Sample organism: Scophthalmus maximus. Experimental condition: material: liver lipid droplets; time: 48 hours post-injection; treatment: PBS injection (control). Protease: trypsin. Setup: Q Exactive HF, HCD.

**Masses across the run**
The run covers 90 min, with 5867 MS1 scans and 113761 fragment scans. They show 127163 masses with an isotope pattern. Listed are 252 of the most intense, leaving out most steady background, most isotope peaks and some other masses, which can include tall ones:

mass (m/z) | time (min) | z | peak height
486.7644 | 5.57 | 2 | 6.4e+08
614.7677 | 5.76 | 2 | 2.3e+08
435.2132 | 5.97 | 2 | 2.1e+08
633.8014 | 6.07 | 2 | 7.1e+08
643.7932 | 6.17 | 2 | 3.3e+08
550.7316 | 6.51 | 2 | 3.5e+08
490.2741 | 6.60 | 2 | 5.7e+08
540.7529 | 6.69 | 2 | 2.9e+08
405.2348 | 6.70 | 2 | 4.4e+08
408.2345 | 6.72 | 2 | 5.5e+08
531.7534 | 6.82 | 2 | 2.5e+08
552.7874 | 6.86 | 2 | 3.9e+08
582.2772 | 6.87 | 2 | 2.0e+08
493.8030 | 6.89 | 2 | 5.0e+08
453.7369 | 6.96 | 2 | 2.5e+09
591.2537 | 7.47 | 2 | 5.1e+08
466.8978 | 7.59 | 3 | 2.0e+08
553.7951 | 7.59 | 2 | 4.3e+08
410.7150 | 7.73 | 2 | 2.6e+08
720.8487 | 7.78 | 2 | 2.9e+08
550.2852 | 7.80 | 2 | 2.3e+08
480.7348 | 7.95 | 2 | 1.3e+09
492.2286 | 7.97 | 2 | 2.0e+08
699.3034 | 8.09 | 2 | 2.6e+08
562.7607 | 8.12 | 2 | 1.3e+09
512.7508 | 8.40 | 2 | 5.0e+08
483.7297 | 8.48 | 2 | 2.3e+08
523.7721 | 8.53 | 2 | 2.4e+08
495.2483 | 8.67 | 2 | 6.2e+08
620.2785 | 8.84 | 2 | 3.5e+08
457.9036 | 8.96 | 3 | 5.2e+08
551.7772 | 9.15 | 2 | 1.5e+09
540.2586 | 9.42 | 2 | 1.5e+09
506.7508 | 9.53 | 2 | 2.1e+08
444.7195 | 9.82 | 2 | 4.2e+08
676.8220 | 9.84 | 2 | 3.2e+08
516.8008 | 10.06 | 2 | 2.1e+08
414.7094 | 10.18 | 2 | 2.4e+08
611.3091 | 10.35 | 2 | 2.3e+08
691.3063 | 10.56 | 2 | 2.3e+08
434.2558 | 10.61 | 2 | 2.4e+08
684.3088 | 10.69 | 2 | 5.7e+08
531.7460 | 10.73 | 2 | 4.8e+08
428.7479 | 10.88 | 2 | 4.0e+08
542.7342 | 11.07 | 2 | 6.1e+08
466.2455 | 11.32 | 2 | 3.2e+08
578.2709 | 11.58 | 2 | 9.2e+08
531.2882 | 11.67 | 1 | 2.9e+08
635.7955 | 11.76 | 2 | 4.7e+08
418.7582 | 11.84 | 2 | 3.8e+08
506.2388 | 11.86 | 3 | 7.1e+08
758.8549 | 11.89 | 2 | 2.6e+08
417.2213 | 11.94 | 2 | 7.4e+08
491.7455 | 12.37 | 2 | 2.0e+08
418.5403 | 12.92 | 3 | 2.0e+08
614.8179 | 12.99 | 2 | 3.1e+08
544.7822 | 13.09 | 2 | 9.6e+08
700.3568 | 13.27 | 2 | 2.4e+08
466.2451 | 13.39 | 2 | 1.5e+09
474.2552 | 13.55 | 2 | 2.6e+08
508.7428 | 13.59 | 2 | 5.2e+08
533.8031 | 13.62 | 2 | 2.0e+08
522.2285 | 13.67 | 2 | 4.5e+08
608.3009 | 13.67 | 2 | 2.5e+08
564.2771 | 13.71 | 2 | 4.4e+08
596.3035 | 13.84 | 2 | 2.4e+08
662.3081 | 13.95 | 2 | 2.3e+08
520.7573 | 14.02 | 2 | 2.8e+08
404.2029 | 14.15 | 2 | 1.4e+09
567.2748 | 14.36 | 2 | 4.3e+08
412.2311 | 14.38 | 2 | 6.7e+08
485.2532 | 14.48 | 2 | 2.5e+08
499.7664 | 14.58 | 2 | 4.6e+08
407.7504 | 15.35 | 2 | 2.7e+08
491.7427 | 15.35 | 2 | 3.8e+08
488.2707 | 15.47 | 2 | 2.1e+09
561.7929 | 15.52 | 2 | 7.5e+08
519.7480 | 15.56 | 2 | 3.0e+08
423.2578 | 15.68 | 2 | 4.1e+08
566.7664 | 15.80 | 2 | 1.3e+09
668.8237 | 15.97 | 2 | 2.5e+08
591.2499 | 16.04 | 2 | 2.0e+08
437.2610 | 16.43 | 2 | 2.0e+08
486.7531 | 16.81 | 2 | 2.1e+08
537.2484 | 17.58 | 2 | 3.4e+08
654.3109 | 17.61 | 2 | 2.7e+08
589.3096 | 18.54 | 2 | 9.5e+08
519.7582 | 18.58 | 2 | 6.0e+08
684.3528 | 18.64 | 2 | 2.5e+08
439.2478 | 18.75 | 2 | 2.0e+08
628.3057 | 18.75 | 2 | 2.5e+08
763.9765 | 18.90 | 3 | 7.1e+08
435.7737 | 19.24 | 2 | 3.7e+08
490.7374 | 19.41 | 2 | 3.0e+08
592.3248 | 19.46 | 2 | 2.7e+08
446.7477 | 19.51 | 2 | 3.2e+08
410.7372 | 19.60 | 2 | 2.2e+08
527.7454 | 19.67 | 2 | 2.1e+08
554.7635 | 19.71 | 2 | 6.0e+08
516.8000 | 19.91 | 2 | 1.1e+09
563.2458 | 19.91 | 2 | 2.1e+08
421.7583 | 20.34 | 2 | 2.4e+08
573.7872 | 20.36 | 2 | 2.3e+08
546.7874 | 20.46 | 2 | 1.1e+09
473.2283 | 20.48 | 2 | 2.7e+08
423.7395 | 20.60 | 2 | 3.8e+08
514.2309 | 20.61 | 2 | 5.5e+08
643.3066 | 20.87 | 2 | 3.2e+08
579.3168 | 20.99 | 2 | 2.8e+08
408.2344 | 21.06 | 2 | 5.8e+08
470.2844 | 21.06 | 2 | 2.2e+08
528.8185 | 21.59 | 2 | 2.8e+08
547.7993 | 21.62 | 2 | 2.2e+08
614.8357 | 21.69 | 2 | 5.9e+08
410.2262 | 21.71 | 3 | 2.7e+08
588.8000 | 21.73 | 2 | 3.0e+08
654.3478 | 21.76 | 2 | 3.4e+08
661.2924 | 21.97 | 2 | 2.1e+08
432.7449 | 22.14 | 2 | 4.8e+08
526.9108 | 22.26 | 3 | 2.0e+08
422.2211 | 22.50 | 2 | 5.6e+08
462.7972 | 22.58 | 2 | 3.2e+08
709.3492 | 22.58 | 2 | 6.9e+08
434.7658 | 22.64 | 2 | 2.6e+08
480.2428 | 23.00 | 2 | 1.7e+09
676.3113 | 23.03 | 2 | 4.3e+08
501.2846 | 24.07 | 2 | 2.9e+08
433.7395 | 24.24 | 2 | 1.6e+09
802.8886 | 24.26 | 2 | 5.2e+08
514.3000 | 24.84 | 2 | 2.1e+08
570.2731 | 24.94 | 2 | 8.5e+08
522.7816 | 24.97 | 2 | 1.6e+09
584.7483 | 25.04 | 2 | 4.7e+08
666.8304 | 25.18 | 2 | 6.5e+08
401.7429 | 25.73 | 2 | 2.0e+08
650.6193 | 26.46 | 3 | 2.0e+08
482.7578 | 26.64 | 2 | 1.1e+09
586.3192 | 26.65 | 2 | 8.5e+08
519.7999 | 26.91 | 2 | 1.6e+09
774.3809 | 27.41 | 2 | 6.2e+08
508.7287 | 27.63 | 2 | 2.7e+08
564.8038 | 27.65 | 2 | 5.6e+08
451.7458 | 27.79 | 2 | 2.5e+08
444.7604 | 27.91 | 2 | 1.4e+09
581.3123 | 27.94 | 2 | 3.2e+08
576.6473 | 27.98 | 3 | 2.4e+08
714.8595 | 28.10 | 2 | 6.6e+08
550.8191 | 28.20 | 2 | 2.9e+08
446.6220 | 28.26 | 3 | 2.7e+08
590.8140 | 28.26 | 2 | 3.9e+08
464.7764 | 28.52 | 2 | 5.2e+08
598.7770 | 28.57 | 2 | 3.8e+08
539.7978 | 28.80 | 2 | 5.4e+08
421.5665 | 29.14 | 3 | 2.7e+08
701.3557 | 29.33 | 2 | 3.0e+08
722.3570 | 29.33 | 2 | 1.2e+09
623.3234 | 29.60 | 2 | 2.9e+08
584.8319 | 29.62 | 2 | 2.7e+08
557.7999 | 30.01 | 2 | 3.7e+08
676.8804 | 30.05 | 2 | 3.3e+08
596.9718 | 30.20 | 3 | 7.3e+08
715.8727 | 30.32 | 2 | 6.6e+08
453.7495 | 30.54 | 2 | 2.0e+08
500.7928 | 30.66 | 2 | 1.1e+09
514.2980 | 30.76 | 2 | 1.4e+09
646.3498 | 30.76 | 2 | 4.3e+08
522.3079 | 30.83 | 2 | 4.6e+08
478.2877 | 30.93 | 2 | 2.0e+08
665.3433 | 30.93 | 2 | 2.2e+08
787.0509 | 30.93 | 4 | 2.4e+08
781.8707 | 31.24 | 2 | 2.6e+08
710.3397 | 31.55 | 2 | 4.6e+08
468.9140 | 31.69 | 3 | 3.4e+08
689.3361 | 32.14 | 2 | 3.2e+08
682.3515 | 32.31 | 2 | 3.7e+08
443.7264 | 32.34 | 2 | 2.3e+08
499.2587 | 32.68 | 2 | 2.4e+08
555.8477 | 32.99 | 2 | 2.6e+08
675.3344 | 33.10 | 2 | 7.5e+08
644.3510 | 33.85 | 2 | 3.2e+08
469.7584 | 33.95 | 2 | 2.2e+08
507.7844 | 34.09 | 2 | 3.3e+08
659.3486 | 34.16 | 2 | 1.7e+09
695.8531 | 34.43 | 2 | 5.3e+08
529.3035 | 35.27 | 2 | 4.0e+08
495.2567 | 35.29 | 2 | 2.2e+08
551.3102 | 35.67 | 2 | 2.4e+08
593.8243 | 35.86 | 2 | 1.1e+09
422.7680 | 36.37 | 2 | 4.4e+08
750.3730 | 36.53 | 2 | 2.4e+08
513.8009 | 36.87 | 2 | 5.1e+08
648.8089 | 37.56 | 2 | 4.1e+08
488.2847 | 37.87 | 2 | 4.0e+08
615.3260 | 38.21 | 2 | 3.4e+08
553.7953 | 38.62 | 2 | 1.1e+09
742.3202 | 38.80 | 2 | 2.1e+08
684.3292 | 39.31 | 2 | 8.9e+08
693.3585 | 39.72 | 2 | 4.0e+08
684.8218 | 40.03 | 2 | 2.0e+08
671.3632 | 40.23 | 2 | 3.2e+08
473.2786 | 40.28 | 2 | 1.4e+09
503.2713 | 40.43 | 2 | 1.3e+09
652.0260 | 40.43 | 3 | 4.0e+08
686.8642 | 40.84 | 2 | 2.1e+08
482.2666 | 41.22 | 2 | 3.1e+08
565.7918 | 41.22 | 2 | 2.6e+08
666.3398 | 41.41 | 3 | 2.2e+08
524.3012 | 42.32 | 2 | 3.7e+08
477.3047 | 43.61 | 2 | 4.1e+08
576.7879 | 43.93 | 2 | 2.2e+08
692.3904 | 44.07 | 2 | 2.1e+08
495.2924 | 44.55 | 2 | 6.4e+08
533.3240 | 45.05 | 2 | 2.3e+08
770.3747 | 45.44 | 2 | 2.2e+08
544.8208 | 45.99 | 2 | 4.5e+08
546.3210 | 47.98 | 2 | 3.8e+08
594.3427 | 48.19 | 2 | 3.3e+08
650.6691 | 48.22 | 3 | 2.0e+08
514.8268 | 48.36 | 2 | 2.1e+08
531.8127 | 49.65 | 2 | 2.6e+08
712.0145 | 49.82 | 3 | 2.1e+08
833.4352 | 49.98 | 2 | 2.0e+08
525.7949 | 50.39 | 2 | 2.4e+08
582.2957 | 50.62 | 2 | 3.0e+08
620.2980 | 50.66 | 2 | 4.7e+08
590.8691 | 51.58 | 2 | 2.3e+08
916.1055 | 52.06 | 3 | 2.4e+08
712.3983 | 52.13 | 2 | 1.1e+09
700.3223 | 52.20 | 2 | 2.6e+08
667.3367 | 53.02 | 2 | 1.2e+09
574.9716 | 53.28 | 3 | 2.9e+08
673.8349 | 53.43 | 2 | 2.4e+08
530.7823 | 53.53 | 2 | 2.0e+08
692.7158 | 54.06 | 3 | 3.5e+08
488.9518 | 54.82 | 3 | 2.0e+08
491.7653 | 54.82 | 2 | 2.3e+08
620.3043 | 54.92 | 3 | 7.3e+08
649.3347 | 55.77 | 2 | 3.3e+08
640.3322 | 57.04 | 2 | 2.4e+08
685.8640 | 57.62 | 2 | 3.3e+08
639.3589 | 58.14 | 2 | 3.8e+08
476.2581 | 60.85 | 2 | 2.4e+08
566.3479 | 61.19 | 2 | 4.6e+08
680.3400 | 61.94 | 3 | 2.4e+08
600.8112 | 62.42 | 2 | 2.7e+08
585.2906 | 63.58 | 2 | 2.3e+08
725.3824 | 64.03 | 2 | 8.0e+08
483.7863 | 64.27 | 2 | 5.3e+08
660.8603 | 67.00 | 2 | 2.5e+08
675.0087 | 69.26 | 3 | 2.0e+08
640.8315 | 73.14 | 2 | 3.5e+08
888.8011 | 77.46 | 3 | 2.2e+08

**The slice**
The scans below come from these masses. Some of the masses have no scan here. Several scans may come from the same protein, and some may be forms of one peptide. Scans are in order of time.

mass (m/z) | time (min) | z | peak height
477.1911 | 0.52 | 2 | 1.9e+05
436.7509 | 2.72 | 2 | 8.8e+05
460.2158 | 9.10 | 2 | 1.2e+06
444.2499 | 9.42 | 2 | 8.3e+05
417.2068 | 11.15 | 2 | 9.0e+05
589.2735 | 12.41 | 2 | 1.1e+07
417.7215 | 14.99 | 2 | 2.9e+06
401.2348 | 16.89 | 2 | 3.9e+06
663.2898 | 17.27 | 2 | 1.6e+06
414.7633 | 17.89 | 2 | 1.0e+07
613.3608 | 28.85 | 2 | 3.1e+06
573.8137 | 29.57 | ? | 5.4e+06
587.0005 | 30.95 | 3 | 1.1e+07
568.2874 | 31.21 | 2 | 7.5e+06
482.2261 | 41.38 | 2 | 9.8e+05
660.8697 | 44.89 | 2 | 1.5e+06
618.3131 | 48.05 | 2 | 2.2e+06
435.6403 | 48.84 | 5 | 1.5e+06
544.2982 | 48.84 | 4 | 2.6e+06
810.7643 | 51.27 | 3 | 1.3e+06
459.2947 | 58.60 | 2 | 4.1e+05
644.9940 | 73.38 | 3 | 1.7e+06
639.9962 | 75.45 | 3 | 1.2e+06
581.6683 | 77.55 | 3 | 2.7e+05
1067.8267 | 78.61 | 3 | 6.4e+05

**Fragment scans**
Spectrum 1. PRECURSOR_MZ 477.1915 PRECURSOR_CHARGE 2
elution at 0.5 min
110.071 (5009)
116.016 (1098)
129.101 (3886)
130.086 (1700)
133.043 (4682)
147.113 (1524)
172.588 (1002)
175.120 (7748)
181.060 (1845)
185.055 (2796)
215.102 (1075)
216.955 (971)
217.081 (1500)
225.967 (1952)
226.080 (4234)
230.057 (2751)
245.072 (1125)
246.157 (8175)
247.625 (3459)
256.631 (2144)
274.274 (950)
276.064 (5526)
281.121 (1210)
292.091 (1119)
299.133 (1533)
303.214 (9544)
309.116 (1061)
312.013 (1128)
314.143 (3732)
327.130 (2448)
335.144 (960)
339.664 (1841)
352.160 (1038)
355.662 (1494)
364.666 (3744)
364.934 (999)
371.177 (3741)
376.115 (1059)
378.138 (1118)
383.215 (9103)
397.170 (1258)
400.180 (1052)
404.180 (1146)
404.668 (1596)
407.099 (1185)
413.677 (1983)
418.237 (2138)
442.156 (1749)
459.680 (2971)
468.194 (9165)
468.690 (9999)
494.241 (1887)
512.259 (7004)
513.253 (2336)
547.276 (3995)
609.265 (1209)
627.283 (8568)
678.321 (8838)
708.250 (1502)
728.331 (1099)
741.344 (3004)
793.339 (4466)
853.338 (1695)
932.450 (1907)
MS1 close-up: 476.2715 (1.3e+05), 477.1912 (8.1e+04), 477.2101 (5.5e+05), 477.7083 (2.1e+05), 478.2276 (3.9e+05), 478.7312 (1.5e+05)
Likeliest peptide: C[Carbamidomethyl]DMEDKR
Posterior probability: 90%
Peak labels: {"468.69": "precursor-NH3²⁺", "303.21": "y2", "468.19": "precursor-H2O²⁺", "678.32": "y5", "175.12": "y1", "276.06": "b2", "133.04": "a1", "793.34": "y6", "547.28": "y4", "418.24": "y3", "339.66": "y5²⁺", "407.10": "b3", "376.12": "internal-DME"}

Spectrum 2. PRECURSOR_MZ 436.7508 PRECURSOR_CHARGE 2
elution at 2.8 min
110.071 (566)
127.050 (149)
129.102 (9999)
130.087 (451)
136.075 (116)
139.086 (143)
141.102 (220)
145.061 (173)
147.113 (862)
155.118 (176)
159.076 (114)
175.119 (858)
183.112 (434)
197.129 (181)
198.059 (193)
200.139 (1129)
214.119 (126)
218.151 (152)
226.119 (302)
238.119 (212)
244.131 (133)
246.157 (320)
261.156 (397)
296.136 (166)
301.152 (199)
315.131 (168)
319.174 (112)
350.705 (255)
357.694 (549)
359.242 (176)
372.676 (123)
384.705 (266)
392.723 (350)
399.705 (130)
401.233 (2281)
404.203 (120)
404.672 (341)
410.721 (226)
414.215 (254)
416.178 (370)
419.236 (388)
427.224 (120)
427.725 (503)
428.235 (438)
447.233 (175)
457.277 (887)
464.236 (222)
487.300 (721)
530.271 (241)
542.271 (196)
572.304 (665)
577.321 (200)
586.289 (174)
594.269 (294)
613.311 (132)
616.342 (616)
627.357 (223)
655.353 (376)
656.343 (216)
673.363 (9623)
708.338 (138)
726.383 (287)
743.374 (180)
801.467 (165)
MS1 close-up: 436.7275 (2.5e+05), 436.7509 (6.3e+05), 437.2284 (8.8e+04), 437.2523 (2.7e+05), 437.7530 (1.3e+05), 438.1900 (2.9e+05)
Likeliest peptide: AKGEQIAR
Posterior probability: 99%
Peak labels: {"673.36": "y6", "401.23": "y7²⁺", "200.14": "b2", "175.12": "y1", "487.30": "y4", "616.34": "y5", "428.24": "precursor-NH3²⁺", "183.11": "b2-NH3", "655.35": "y6-H2O", "392.72": "y7-NH3²⁺", "246.16": "y2", "627.36": "b6", "656.34": "y6-NH3", "359.24": "y3", "315.13": "internal-GEQ", "801.47": "y7"}

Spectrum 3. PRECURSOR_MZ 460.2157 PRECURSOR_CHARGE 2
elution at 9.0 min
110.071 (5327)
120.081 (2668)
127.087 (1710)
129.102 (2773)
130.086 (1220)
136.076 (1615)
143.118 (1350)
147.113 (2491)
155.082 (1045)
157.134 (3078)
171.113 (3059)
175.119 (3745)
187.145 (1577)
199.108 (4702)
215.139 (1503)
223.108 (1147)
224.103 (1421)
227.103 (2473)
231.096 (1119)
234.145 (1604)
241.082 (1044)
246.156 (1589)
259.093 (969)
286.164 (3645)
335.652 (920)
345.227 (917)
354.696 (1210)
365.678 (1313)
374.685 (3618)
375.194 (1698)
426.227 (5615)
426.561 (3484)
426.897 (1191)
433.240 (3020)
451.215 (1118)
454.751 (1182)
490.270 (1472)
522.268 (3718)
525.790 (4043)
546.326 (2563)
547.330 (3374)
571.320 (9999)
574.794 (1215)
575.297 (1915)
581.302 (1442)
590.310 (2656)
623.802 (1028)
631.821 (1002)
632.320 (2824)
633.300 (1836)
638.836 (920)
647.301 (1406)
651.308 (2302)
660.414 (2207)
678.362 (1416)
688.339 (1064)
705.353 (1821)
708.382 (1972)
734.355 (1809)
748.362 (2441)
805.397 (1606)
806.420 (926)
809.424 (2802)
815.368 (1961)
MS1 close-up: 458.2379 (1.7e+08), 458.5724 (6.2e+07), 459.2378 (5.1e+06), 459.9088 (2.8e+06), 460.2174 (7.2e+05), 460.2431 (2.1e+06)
Likeliest peptide: NGPEFEAR
Posterior probability: 99%
Peak labels: {"175.12": "y1", "522.27": "y4", "374.69": "y6²⁺", "120.08": "F immonium", "748.36": "y6", "651.31": "y5", "633.30": "y5-H2O", "375.19": "y3", "246.16": "y2", "365.68": "y6-H2O²⁺", "451.22": "precursor-H2O²⁺"}

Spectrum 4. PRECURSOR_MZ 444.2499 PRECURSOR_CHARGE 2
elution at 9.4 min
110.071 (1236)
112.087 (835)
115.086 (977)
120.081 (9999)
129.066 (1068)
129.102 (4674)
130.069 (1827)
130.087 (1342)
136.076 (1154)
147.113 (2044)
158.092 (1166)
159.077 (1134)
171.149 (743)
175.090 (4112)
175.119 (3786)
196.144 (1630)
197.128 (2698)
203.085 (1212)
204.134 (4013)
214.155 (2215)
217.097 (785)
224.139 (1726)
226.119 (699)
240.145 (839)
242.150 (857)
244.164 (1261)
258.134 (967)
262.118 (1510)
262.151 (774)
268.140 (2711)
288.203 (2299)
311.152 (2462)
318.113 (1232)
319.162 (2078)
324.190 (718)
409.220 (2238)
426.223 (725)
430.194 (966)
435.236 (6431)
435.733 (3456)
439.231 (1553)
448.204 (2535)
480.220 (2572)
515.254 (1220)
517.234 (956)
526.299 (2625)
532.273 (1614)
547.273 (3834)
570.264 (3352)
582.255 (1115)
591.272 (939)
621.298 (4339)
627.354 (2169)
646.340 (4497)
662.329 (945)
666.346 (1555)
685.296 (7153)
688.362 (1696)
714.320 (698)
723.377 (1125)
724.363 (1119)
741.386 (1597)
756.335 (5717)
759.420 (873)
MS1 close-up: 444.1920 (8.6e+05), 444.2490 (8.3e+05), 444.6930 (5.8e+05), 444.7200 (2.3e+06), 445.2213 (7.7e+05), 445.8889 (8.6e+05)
Likeliest peptide: QLVVEDGK
Posterior probability: 90%
Peak labels: {"435.24": "precursor-H2O²⁺", "129.10": "y1-H2O", "646.34": "y6", "204.13": "y2", "547.27": "y5", "435.73": "precursor-NH3²⁺", "448.20": "y4", "214.16": "a2", "319.16": "y3", "147.11": "y1", "224.14": "b2-H2O", "666.35": "b6-H2O", "130.09": "y1-NH3", "430.19": "y4-H2O", "759.42": "y7", "242.15": "b2", "324.19": "b3-NH3"}

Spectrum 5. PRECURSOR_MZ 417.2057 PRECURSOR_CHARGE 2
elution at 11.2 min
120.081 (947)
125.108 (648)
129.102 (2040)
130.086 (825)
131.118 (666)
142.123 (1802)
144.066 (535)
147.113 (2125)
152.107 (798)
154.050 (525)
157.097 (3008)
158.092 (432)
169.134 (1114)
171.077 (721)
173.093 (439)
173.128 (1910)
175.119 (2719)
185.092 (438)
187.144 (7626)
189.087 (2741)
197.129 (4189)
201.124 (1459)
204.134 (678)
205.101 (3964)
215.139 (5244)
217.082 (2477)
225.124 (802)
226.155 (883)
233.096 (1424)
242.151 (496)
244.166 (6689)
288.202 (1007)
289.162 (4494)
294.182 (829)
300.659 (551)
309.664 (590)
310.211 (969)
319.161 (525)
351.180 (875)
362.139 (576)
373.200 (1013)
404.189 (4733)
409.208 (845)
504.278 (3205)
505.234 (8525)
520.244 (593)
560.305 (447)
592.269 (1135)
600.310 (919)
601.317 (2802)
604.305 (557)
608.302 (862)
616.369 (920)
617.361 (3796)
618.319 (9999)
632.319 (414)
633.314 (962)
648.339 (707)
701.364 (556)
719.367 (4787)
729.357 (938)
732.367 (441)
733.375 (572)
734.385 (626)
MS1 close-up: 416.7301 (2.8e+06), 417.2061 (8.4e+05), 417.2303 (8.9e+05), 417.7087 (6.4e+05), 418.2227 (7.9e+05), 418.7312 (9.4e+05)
Likeliest peptide: TMEIDPK
Posterior probability: 99%
Peak labels: {"244.17": "y2", "205.10": "a2", "601.32": "y5", "147.11": "y1", "129.10": "y1-H2O", "233.10": "b2", "226.16": "y2-H2O", "130.09": "y1-NH3", "362.14": "b3", "732.37": "y6"}

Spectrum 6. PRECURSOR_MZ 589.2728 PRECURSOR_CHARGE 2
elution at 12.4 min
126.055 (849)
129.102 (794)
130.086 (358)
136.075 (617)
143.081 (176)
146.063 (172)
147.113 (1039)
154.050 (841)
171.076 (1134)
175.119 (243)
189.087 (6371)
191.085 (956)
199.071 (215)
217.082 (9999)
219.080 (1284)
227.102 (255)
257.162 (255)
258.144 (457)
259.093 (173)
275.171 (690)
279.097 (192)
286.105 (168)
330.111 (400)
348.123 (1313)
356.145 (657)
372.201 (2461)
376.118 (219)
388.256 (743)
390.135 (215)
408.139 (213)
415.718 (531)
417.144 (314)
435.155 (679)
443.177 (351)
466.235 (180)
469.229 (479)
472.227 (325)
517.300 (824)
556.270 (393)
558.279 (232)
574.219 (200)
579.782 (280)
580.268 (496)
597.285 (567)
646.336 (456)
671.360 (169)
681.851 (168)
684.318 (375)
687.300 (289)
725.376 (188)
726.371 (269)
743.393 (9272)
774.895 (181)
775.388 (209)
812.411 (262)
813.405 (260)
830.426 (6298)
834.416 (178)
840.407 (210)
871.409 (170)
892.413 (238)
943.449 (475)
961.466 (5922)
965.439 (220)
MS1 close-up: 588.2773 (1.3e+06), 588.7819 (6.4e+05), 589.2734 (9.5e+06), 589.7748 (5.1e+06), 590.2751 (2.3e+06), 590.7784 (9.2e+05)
Likeliest peptide: SEMSPEELQK
Posterior probability: 99%
Peak labels: {"217.08": "b2", "743.39": "y6", "189.09": "a2", "830.43": "y7", "961.47": "y8", "372.20": "y6²⁺", "348.12": "b3", "219.08": "internal-MS", "147.11": "y1", "191.09": "internal-MS-CO", "517.30": "y4", "129.10": "y1-H2O", "388.26": "y3", "275.17": "y2", "435.16": "b4", "356.15": "internal-PEE", "597.29": "internal-PEELQ", "415.72": "y7²⁺", "580.27": "precursor-H2O²⁺", "469.23": "internal-PEEL", "943.45": "y8-H2O", "258.14": "y2-NH3", "646.34": "y5", "330.11": "b3-H2O", "130.09": "y1-NH3", "443.18": "internal-SPEE", "472.23": "y8-H2O²⁺", "417.14": "b4-H2O", "726.37": "y6-NH3", "812.41": "y7-H2O", "813.41": "y7-NH3", "227.10": "internal-PE", "257.16": "y2-H2O", "199.07": "b2-H2O", "259.09": "internal-EE"}

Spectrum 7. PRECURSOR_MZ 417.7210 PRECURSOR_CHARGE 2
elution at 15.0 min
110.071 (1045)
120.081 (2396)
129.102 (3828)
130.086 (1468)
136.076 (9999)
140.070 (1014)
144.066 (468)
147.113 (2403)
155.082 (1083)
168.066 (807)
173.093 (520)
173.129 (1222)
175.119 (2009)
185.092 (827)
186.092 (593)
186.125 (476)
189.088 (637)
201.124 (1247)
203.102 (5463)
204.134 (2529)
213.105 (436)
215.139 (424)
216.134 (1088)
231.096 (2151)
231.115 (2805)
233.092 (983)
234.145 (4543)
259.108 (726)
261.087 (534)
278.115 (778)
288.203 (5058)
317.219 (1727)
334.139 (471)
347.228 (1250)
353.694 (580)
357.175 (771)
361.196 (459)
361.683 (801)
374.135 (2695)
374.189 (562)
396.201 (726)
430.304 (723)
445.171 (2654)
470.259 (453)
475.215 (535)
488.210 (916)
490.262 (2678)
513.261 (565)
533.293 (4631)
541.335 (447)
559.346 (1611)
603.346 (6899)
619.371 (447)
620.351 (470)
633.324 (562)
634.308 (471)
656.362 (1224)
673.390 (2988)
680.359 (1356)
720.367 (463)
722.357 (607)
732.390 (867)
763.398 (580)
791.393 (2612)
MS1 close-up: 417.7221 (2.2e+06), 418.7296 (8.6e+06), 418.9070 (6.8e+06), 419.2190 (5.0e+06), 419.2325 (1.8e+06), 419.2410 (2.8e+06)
Likeliest peptide: no confident match

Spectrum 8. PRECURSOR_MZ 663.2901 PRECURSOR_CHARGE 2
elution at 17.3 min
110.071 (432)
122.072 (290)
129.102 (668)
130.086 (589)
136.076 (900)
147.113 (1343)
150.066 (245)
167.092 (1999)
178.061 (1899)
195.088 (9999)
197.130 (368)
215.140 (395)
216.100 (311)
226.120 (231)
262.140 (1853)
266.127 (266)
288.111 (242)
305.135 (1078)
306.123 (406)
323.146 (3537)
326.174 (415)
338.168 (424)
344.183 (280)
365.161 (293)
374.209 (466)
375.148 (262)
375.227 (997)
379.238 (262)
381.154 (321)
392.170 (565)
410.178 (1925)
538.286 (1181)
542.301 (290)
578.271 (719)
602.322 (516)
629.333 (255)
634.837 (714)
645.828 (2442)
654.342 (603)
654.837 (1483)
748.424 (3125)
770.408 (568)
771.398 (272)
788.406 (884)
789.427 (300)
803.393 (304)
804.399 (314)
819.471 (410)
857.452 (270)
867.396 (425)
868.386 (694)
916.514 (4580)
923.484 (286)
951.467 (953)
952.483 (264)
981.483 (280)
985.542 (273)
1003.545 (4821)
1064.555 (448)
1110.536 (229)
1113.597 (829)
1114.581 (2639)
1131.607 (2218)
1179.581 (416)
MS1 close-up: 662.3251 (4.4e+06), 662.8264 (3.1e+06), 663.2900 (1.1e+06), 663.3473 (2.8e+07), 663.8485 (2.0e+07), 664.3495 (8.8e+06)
Likeliest peptide: unidentified
Some peaks fit a peptide that may have been co-isolated: GHQSPAPLYLDK, charge 2, m/z 663.34; its peaks: y1 147.11, b2 195.09, y2 262.14, b3 323.15, y3 375.23, b4 410.18, y4 538.29, b6 578.27, y6 748.42, b8 788.41, y8 916.51, b9 951.47, y9 1003.55, b10 1064.56, y10 1131.61, b11 1179.58

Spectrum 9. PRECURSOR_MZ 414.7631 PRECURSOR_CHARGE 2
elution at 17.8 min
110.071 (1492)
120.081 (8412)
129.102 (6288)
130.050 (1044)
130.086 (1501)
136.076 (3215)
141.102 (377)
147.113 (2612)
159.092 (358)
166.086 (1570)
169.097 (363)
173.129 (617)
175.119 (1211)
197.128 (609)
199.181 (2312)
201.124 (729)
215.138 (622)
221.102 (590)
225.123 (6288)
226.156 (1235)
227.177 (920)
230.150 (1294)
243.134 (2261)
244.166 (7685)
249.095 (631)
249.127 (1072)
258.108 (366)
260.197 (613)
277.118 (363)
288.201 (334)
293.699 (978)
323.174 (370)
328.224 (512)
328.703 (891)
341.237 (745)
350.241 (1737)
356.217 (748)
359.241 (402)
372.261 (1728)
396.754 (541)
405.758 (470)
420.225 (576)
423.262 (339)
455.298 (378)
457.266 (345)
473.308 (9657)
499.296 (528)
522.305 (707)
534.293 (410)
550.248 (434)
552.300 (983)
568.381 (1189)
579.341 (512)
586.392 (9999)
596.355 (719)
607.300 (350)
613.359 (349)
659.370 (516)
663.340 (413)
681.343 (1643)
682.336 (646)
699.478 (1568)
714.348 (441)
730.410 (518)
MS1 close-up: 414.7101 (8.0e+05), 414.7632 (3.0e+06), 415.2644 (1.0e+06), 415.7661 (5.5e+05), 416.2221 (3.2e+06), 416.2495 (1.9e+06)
Likeliest peptide: [Acetyl]-SLLTKPK
Posterior probability: 99%
Peak labels: {"586.39": "y5", "473.31": "y4", "244.17": "y2", "129.10": "y1-H2O", "225.12": "b2-H2O", "147.11": "y1", "199.18": "internal-LL-CO", "243.13": "b2", "350.24": "y6²⁺", "372.26": "y3", "699.48": "y6", "130.09": "y1-NH3", "230.15": "internal-TK", "226.16": "y2-H2O", "568.38": "y5-H2O", "130.05": "b1", "293.70": "y5²⁺", "227.18": "internal-LL", "356.22": "b3", "341.24": "y6-H2O²⁺", "215.14": "a2", "328.22": "a3", "405.76": "precursor-H2O²⁺", "455.30": "y4-H2O", "457.27": "b4"}

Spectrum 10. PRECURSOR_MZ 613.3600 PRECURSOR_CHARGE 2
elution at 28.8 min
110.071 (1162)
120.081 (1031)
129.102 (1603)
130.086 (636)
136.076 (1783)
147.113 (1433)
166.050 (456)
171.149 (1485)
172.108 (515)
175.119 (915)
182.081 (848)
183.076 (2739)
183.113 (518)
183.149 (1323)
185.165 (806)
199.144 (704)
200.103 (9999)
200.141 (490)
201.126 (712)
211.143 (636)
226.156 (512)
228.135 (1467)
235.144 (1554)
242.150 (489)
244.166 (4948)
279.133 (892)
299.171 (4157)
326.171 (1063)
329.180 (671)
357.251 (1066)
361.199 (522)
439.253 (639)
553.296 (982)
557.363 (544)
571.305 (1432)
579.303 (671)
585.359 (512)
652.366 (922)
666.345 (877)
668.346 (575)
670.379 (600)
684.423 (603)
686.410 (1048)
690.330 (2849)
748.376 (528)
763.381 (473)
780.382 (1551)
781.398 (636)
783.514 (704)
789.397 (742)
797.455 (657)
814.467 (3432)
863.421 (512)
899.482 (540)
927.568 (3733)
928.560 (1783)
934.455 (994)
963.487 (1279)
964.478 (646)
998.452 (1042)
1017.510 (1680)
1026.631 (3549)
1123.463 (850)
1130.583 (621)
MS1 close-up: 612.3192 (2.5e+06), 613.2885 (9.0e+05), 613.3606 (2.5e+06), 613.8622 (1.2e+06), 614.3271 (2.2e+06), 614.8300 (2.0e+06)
Likeliest peptide: AQVIQETVIPK
Posterior probability: 99%
Peak labels: {"200.10": "b2", "244.17": "y2", "299.17": "b3", "814.47": "y7", "183.08": "b2-NH3", "129.10": "y1-H2O", "228.14": "internal-QV", "147.11": "y1", "183.15": "internal-IP-CO", "357.25": "y3", "686.41": "y6", "130.09": "y1-NH3", "211.14": "internal-IP", "557.36": "y5", "172.11": "a2", "226.16": "y2-H2O", "200.14": "internal-QV-CO", "242.15": "internal-IQ"}

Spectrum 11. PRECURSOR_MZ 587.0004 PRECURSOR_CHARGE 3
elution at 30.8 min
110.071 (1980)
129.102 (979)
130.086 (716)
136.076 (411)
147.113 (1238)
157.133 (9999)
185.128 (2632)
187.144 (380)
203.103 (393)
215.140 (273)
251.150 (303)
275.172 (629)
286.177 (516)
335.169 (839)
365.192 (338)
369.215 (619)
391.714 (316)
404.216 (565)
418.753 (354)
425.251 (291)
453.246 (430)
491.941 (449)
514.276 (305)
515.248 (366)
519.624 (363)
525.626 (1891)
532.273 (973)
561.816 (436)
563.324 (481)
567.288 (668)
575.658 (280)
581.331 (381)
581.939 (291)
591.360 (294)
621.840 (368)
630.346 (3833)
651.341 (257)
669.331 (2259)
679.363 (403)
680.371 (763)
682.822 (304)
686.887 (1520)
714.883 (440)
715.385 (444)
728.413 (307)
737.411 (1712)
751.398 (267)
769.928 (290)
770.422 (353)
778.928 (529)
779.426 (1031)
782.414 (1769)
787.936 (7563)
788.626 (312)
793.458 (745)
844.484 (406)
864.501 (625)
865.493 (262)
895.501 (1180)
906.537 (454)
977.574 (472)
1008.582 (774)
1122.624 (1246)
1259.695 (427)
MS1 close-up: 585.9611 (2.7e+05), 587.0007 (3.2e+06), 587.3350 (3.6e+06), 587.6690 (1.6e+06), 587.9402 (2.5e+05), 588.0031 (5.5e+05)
Likeliest peptide: unassigned

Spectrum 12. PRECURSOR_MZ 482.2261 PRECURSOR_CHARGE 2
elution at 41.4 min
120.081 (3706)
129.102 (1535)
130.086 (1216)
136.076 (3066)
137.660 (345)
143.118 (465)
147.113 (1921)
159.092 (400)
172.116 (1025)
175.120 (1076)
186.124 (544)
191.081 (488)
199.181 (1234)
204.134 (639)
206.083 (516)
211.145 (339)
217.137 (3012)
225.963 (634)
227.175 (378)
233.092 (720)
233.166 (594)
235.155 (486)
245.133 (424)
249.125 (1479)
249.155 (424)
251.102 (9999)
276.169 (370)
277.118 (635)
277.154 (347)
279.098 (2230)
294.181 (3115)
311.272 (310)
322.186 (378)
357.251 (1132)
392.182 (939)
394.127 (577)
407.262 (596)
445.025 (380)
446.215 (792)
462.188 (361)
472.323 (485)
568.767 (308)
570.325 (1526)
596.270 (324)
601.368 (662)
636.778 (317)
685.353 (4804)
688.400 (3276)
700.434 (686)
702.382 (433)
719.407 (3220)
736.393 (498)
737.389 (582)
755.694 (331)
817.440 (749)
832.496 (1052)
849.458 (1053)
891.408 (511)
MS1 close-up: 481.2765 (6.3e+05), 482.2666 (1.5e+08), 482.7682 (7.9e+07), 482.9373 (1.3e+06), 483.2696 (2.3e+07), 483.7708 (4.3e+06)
Likeliest peptide: DYDYLFK
Posterior probability: 99%
Peak labels: {"251.10": "a2", "685.35": "y5", "120.08": "F immonium", "294.18": "y2", "136.08": "Y immonium", "279.10": "b2", "147.11": "y1", "129.10": "y1-H2O", "570.33": "y4", "130.09": "y1-NH3", "392.18": "internal-DYL", "407.26": "y3", "394.13": "b3", "276.17": "y2-H2O", "277.15": "y2-NH3"}

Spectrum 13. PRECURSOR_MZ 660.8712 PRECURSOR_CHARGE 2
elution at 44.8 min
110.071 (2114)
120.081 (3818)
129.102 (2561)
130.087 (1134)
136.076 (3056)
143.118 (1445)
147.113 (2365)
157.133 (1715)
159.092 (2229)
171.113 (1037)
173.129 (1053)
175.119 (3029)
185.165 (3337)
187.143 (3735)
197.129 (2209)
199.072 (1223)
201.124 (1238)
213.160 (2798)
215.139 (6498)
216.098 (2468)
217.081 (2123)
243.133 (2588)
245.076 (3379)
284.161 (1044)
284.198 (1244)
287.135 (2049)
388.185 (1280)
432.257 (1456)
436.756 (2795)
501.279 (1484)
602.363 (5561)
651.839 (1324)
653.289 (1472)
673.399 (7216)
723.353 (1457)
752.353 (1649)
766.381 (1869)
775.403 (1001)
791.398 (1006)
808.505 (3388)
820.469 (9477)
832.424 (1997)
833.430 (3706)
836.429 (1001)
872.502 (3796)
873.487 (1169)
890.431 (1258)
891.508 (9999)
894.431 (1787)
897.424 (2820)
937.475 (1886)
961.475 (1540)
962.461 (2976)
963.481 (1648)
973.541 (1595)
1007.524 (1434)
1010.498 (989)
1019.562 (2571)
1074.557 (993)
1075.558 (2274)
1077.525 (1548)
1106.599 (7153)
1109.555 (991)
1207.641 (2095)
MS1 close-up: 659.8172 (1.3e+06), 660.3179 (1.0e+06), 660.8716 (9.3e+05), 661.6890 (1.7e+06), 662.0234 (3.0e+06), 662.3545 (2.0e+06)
Likeliest peptide: ITSQAFAGLSGLR
Posterior probability: 90%
Peak labels: {"891.51": "y9", "820.47": "y8", "673.40": "y7", "1106.60": "y11", "215.14": "b2", "602.36": "y6", "120.08": "F immonium", "187.14": "a2", "175.12": "y1", "1019.56": "y10", "216.10": "internal-SQ", "197.13": "b2-H2O", "1207.64": "y12", "287.14": "internal-SQA", "501.28": "y10-H2O²⁺", "432.26": "y4", "143.12": "internal-GL-CO", "388.19": "internal-TSQA", "201.12": "internal-LS", "873.49": "y9-H2O", "173.13": "internal-LS-CO", "284.16": "b3-H2O", "171.11": "internal-GL"}

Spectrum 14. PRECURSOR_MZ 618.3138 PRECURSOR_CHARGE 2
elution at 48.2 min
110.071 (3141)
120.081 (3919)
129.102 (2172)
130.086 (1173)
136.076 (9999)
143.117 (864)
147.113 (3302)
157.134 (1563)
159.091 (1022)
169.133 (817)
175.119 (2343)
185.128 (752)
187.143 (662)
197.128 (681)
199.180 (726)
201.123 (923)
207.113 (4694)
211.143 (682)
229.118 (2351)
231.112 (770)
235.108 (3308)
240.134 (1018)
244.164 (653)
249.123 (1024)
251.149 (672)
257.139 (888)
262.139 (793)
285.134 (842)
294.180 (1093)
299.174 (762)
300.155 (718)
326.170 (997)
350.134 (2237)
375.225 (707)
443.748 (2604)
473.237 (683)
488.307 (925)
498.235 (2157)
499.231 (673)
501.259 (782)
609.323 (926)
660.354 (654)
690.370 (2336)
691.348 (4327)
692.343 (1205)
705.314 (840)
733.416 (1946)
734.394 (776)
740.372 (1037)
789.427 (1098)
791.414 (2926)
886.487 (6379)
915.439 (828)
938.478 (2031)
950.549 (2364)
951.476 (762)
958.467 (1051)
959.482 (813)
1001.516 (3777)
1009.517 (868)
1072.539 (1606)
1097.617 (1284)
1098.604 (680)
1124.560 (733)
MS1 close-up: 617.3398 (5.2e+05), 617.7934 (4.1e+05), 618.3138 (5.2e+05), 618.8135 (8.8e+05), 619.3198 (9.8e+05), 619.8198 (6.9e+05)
Likeliest peptide: YADPVSDLLDK
Posterior probability: 99%
Peak labels: {"136.08": "Y immonium", "886.49": "y8", "207.11": "a2", "1001.52": "y9", "235.11": "b2", "147.11": "y1", "443.75": "y8²⁺", "229.12": "internal-DL", "690.37": "y6", "350.13": "b3", "129.10": "y1-H2O", "1072.54": "y10", "130.09": "y1-NH3", "789.43": "y7", "488.31": "y4", "201.12": "internal-DL-CO", "169.13": "internal-PV-CO", "262.14": "y2", "501.26": "y9²⁺", "375.23": "y3", "197.13": "internal-PV"}

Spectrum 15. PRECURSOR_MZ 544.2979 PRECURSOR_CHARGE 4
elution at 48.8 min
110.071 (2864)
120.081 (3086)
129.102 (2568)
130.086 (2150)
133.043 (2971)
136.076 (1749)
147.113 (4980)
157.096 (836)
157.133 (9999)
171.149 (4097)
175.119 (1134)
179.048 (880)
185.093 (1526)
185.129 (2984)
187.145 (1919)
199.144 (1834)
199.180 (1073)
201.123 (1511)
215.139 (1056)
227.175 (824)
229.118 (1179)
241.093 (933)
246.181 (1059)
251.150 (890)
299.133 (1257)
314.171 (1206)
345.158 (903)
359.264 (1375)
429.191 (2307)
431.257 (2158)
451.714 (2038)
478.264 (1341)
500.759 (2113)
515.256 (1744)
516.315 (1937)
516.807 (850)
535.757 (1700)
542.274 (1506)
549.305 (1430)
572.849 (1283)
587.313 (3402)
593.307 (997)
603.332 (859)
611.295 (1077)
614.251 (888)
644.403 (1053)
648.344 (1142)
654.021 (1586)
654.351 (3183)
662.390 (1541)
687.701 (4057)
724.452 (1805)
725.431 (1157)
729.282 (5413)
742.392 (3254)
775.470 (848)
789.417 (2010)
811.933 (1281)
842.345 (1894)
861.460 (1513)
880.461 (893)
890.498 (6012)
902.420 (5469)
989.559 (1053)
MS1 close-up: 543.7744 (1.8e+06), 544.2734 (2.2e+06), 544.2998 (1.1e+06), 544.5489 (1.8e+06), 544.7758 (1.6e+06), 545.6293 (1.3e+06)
Likeliest peptide: LTSLHDDTFLGLHSLHVLR
Posterior probability: 99%
Peak labels: {"687.70": "y18³⁺", "587.31": "y15³⁺", "654.35": "y17³⁺ M+1", "120.08": "F immonium", "110.07": "H immonium", "431.26": "y7²⁺", "516.32": "y9²⁺", "187.15": "a2", "724.45": "y6", "654.02": "y17³⁺", "572.85": "y10²⁺", "811.93": "y14²⁺", "648.34": "b12-H2O²⁺", "175.12": "y1", "215.14": "b2", "880.46": "y15²⁺"}
Another precursor seems to contribute: VVDLLAPYAK, charge 2, m/z 544.82; its peaks: y1 147.11, b2 199.14, b3 314.17, y4 478.26, y5 549.31, y6 662.39, y7 775.47, y8 890.50

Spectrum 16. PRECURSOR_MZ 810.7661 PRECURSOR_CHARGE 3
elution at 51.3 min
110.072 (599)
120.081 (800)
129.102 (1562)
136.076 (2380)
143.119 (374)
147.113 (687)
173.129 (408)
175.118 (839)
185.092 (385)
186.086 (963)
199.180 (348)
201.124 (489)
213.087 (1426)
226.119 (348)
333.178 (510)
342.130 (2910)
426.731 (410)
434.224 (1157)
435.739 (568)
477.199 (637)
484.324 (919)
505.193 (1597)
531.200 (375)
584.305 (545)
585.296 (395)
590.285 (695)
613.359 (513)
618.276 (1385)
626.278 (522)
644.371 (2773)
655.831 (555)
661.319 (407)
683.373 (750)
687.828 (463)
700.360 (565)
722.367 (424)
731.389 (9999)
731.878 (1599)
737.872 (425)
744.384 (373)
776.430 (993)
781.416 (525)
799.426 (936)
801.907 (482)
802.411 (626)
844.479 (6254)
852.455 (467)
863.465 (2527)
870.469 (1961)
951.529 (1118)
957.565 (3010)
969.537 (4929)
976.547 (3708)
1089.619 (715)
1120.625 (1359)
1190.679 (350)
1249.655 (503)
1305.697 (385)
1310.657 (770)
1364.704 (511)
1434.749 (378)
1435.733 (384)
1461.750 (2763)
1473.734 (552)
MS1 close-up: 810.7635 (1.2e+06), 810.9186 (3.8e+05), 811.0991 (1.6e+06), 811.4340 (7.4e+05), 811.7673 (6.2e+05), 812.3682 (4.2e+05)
Likeliest peptide: ASKPQTSVAVPDEYLISPITGEK
Posterior probability: 99%
Peak labels: {"731.39": "y7", "844.48": "y8", "969.54": "b10", "957.57": "y9", "342.13": "internal-PDE", "644.37": "y6", "1461.75": "y13", "136.08": "Y immonium", "870.47": "b9", "505.19": "internal-PDEY", "129.10": "y1-H2O", "213.09": "internal-PD", "618.28": "internal-PDEYL", "1120.63": "y10", "434.22": "y4", "951.53": "b10-H2O", "799.43": "b8", "1310.66": "b13", "147.11": "y1", "435.74": "b9²⁺", "700.36": "b7", "655.83": "b13²⁺", "1473.73": "b14", "584.31": "internal-PQTSVA", "781.42": "b8-H2O", "1364.70": "y12", "333.18": "y3", "1249.66": "y11", "201.12": "internal-IS", "852.46": "b9-H2O", "722.37": "y13-H2O²⁺", "426.73": "b9-H2O²⁺", "173.13": "internal-IS-CO", "185.09": "internal-SP", "226.12": "internal-PQ"}

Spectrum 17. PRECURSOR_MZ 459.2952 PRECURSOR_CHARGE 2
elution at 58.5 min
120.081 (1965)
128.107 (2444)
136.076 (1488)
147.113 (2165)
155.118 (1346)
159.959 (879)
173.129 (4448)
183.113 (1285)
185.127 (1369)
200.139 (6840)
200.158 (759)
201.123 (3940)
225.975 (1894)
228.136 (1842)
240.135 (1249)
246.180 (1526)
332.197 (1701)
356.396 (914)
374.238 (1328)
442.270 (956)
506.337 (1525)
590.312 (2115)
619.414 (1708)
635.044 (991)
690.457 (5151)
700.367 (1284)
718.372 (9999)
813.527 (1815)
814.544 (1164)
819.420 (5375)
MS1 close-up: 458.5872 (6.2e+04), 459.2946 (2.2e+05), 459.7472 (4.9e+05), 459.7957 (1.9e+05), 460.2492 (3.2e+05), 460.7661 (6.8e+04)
Likeliest peptide: NLALFLVK
Posterior probability: 85%
Peak labels: {"200.14": "a2", "690.46": "y6", "147.11": "y1", "120.08": "F immonium", "228.14": "b2", "619.41": "y5", "332.20": "internal-ALF", "246.18": "y2", "506.34": "y4"}

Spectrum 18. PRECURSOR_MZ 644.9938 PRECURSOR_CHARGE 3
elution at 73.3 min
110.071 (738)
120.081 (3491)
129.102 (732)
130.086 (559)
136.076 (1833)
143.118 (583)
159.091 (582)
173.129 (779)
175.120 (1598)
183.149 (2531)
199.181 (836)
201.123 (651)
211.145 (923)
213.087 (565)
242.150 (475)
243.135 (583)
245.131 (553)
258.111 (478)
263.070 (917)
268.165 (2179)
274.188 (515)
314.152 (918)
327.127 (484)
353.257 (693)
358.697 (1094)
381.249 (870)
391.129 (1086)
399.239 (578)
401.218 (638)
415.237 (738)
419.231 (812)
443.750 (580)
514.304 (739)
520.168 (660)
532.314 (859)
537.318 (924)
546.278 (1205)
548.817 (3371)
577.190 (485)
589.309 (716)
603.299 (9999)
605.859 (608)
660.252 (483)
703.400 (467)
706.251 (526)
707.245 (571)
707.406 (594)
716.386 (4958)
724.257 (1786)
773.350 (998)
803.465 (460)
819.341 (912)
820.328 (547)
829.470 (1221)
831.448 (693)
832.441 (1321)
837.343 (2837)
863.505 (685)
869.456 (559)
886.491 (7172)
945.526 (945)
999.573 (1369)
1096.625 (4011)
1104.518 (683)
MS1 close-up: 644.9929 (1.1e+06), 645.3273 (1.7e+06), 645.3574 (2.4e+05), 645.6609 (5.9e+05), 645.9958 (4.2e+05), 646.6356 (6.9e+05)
Likeliest peptide: M[Oxidation]DQEGFLPIGLIGSFHR
Posterior probability: 99%
Peak labels: {"603.30": "y5", "886.49": "y8", "716.39": "y6", "1096.63": "y10", "120.08": "F immonium", "548.82": "y10²⁺", "837.34": "b7", "183.15": "internal-LP-CO", "268.17": "internal-PIG", "724.26": "b6", "175.12": "y1", "999.57": "y9", "829.47": "y7", "546.28": "y4", "358.70": "y6²⁺", "391.13": "b3", "773.35": "b7-CH4SO", "211.15": "internal-LP", "263.07": "b2", "819.34": "b7-H2O", "381.25": "internal-LPIG", "110.07": "H immonium", "415.24": "y7²⁺", "1104.52": "b10", "520.17": "b4", "707.41": "y13²⁺", "443.75": "y8²⁺", "707.25": "b6-NH3", "869.46": "y8-NH3", "820.33": "b7-NH3", "706.25": "b6-H2O", "577.19": "b5"}

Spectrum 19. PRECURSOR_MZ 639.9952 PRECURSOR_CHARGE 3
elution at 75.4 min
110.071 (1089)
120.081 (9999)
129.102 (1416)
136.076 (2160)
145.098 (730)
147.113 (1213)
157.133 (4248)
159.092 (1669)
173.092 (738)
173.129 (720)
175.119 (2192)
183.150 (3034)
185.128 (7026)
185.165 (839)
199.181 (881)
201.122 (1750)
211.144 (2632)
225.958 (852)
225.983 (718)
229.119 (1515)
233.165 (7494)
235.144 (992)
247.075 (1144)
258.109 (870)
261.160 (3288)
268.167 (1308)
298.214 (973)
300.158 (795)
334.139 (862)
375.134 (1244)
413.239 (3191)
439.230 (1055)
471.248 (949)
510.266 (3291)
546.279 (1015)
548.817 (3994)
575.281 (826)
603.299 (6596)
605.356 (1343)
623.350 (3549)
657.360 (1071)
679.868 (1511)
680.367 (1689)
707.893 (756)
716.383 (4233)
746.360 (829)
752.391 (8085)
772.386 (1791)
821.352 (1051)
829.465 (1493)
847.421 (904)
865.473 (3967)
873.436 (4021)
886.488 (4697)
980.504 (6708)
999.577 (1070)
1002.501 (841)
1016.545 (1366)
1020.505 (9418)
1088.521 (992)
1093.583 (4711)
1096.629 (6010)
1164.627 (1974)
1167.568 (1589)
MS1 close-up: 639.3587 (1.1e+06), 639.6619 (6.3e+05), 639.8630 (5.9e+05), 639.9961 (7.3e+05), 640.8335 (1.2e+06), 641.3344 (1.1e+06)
Likeliest peptide: MDQEGFLPIGLIGSFHR as its M+1 isotope
Posterior probability: 99%
Peak labels: {"120.08": "F immonium", "603.30": "y5", "1096.63": "y10", "886.49": "y8", "716.38": "y6", "548.82": "y10²⁺", "175.12": "y1", "829.47": "y7", "605.36": "y11²⁺", "268.17": "internal-PIG", "375.13": "b3", "247.08": "b2", "110.07": "H immonium", "999.58": "y9", "821.35": "b7", "546.28": "y4", "1088.52": "b10", "334.14": "internal-EGF"}

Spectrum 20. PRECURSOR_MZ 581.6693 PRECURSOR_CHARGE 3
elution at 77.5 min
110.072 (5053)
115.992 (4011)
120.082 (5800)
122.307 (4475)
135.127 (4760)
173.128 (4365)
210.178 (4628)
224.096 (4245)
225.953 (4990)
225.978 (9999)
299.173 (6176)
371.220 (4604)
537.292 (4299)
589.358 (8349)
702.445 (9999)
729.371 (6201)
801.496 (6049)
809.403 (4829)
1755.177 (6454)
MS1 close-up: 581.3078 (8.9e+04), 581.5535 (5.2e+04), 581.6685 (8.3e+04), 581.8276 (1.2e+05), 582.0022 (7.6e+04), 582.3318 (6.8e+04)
Likeliest peptide: VQALTTDVNVIIESLK
Posterior probability: 90%
Peak labels: {"702.45": "y6", "589.36": "y5", "729.37": "b7", "299.17": "b3", "801.50": "y7"}

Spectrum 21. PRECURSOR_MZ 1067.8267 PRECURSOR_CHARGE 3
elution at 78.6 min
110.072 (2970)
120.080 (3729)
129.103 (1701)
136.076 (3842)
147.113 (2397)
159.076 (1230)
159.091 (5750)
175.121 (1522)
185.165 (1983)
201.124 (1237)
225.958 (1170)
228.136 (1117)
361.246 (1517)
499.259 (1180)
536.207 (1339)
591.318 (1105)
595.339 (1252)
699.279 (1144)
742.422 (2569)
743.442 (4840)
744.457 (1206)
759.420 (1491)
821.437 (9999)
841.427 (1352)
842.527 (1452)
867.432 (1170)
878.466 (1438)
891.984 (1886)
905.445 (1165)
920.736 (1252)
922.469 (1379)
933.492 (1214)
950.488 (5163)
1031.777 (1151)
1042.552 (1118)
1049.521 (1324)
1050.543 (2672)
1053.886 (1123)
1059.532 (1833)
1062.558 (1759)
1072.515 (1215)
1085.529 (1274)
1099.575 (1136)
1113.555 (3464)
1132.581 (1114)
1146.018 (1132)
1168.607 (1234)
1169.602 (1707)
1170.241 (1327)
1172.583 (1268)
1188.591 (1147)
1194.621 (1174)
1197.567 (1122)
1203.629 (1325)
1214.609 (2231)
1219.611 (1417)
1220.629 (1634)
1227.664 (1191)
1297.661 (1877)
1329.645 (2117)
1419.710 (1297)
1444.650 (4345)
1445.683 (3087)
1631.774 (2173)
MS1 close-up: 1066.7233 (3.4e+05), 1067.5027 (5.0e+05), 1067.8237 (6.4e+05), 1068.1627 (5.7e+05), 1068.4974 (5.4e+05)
Likeliest peptide: VINDGLFYYEQDLWDDTYEPEYATIK as its M+1 isotope
Posterior probability: 90%
Peak labels: {"821.44": "y7", "159.09": "W immonium", "950.49": "y8", "1444.65": "y12", "136.08": "Y immonium", "120.08": "F immonium", "1113.56": "y9", "147.11": "y1", "1214.61": "y10", "1329.65": "y11", "185.17": "a2", "129.10": "y1-H2O", "361.25": "y3", "922.47": "b8", "1085.53": "b9", "595.34": "y5", "499.26": "b5", "905.45": "b8-NH3", "1197.57": "b10-NH3", "228.14": "internal-IN"}

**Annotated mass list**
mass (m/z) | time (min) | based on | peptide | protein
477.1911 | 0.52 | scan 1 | C[Carbamidomethyl]DMEDKR | rab10
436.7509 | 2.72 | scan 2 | AKGEQIAR | rab10
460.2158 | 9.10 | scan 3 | NGPEFEAR | Splicing factor 3A subunit 1 (A0A2U9BRA9)
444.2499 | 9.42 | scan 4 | QLVVEDGK | larp1
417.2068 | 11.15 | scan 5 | TMEIDPK | larp1
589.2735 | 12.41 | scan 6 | SEMSPEELQK | Forkhead box protein G1 (A0A2U9B647)
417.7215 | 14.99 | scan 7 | no label | -
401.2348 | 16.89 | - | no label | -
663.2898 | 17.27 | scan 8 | no label | -
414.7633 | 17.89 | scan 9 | [Acetyl]-SLLTKPK | Forkhead box protein G1 (A0A2U9B647)
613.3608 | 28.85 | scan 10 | AQVIQETVIPK | Splicing factor 3A subunit 1 (A0A2U9BRA9)
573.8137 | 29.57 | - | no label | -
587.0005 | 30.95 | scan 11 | no label | -
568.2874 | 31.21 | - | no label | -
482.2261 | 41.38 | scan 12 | DYDYLFK | a variant or close relative of rab10
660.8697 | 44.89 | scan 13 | ITSQAFAGLSGLR | Insulin-like growth factor-binding protein complex acid labile subunit (A0A6A4SI18)
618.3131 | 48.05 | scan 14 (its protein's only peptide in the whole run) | YADPVSDLLDK | protein-serine/threonine phosphatase (A0A2U9C8E3) (rests on one peptide)
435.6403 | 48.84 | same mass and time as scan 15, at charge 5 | LTSLHDDTFLGLHSLHVLR | Insulin-like growth factor-binding protein complex acid labile subunit (A0A6A4SI18)
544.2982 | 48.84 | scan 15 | LTSLHDDTFLGLHSLHVLR | Insulin-like growth factor-binding protein complex acid labile subunit (A0A6A4SI18)
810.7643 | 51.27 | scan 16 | ASKPQTSVAVPDEYLISPITGEK | Splicing factor 3A subunit 1 (A0A2U9BRA9)
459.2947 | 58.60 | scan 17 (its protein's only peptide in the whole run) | NLALFLVK | trnt1 (rests on one peptide)
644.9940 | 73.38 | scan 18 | M[Oxidation]DQEGFLPIGLIGSFHR | larp1
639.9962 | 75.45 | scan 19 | MDQEGFLPIGLIGSFHR as its M+1 isotope | larp1
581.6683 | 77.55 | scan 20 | VQALTTDVNVIIESLK | larp1
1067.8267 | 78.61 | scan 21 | VINDGLFYYEQDLWDDTYEPEYATIK as its M+1 isotope | larp1

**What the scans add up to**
- Scans 1, 2 and 12: 3 peptides of small monomeric GTPase (rab10, A0A2U9CUI3) or of its close relatives.
- Scans 3, 10 and 16: 3 peptides of Splicing factor 3A subunit 1 (SMAX5B_011038, A0A2U9BRA9). These scans cover residues 54-61, 122-132 and 386-408 of its 778 residues.
- Scans 4, 5, 18, 19, 20 and 21: 5 peptides of HTH La-type RNA-binding domain-containing protein (larp1, A0A8D3CN98). These scans cover residues 398-430, 598-623, 855-862 and 922-928 of its 1022 residues.
- Scans 6 and 9: 2 peptides of Forkhead box protein G1 (SMAX5B_000592, A0A2U9B647). These scans cover residues 242-258 of its 358 residues.
- Scans 13 and 15: 2 peptides of Insulin-like growth factor-binding protein complex acid labile subunit (F2P81_015167, A0A6A4SI18). These scans cover residues 313-331 and 436-448 of its 618 residues.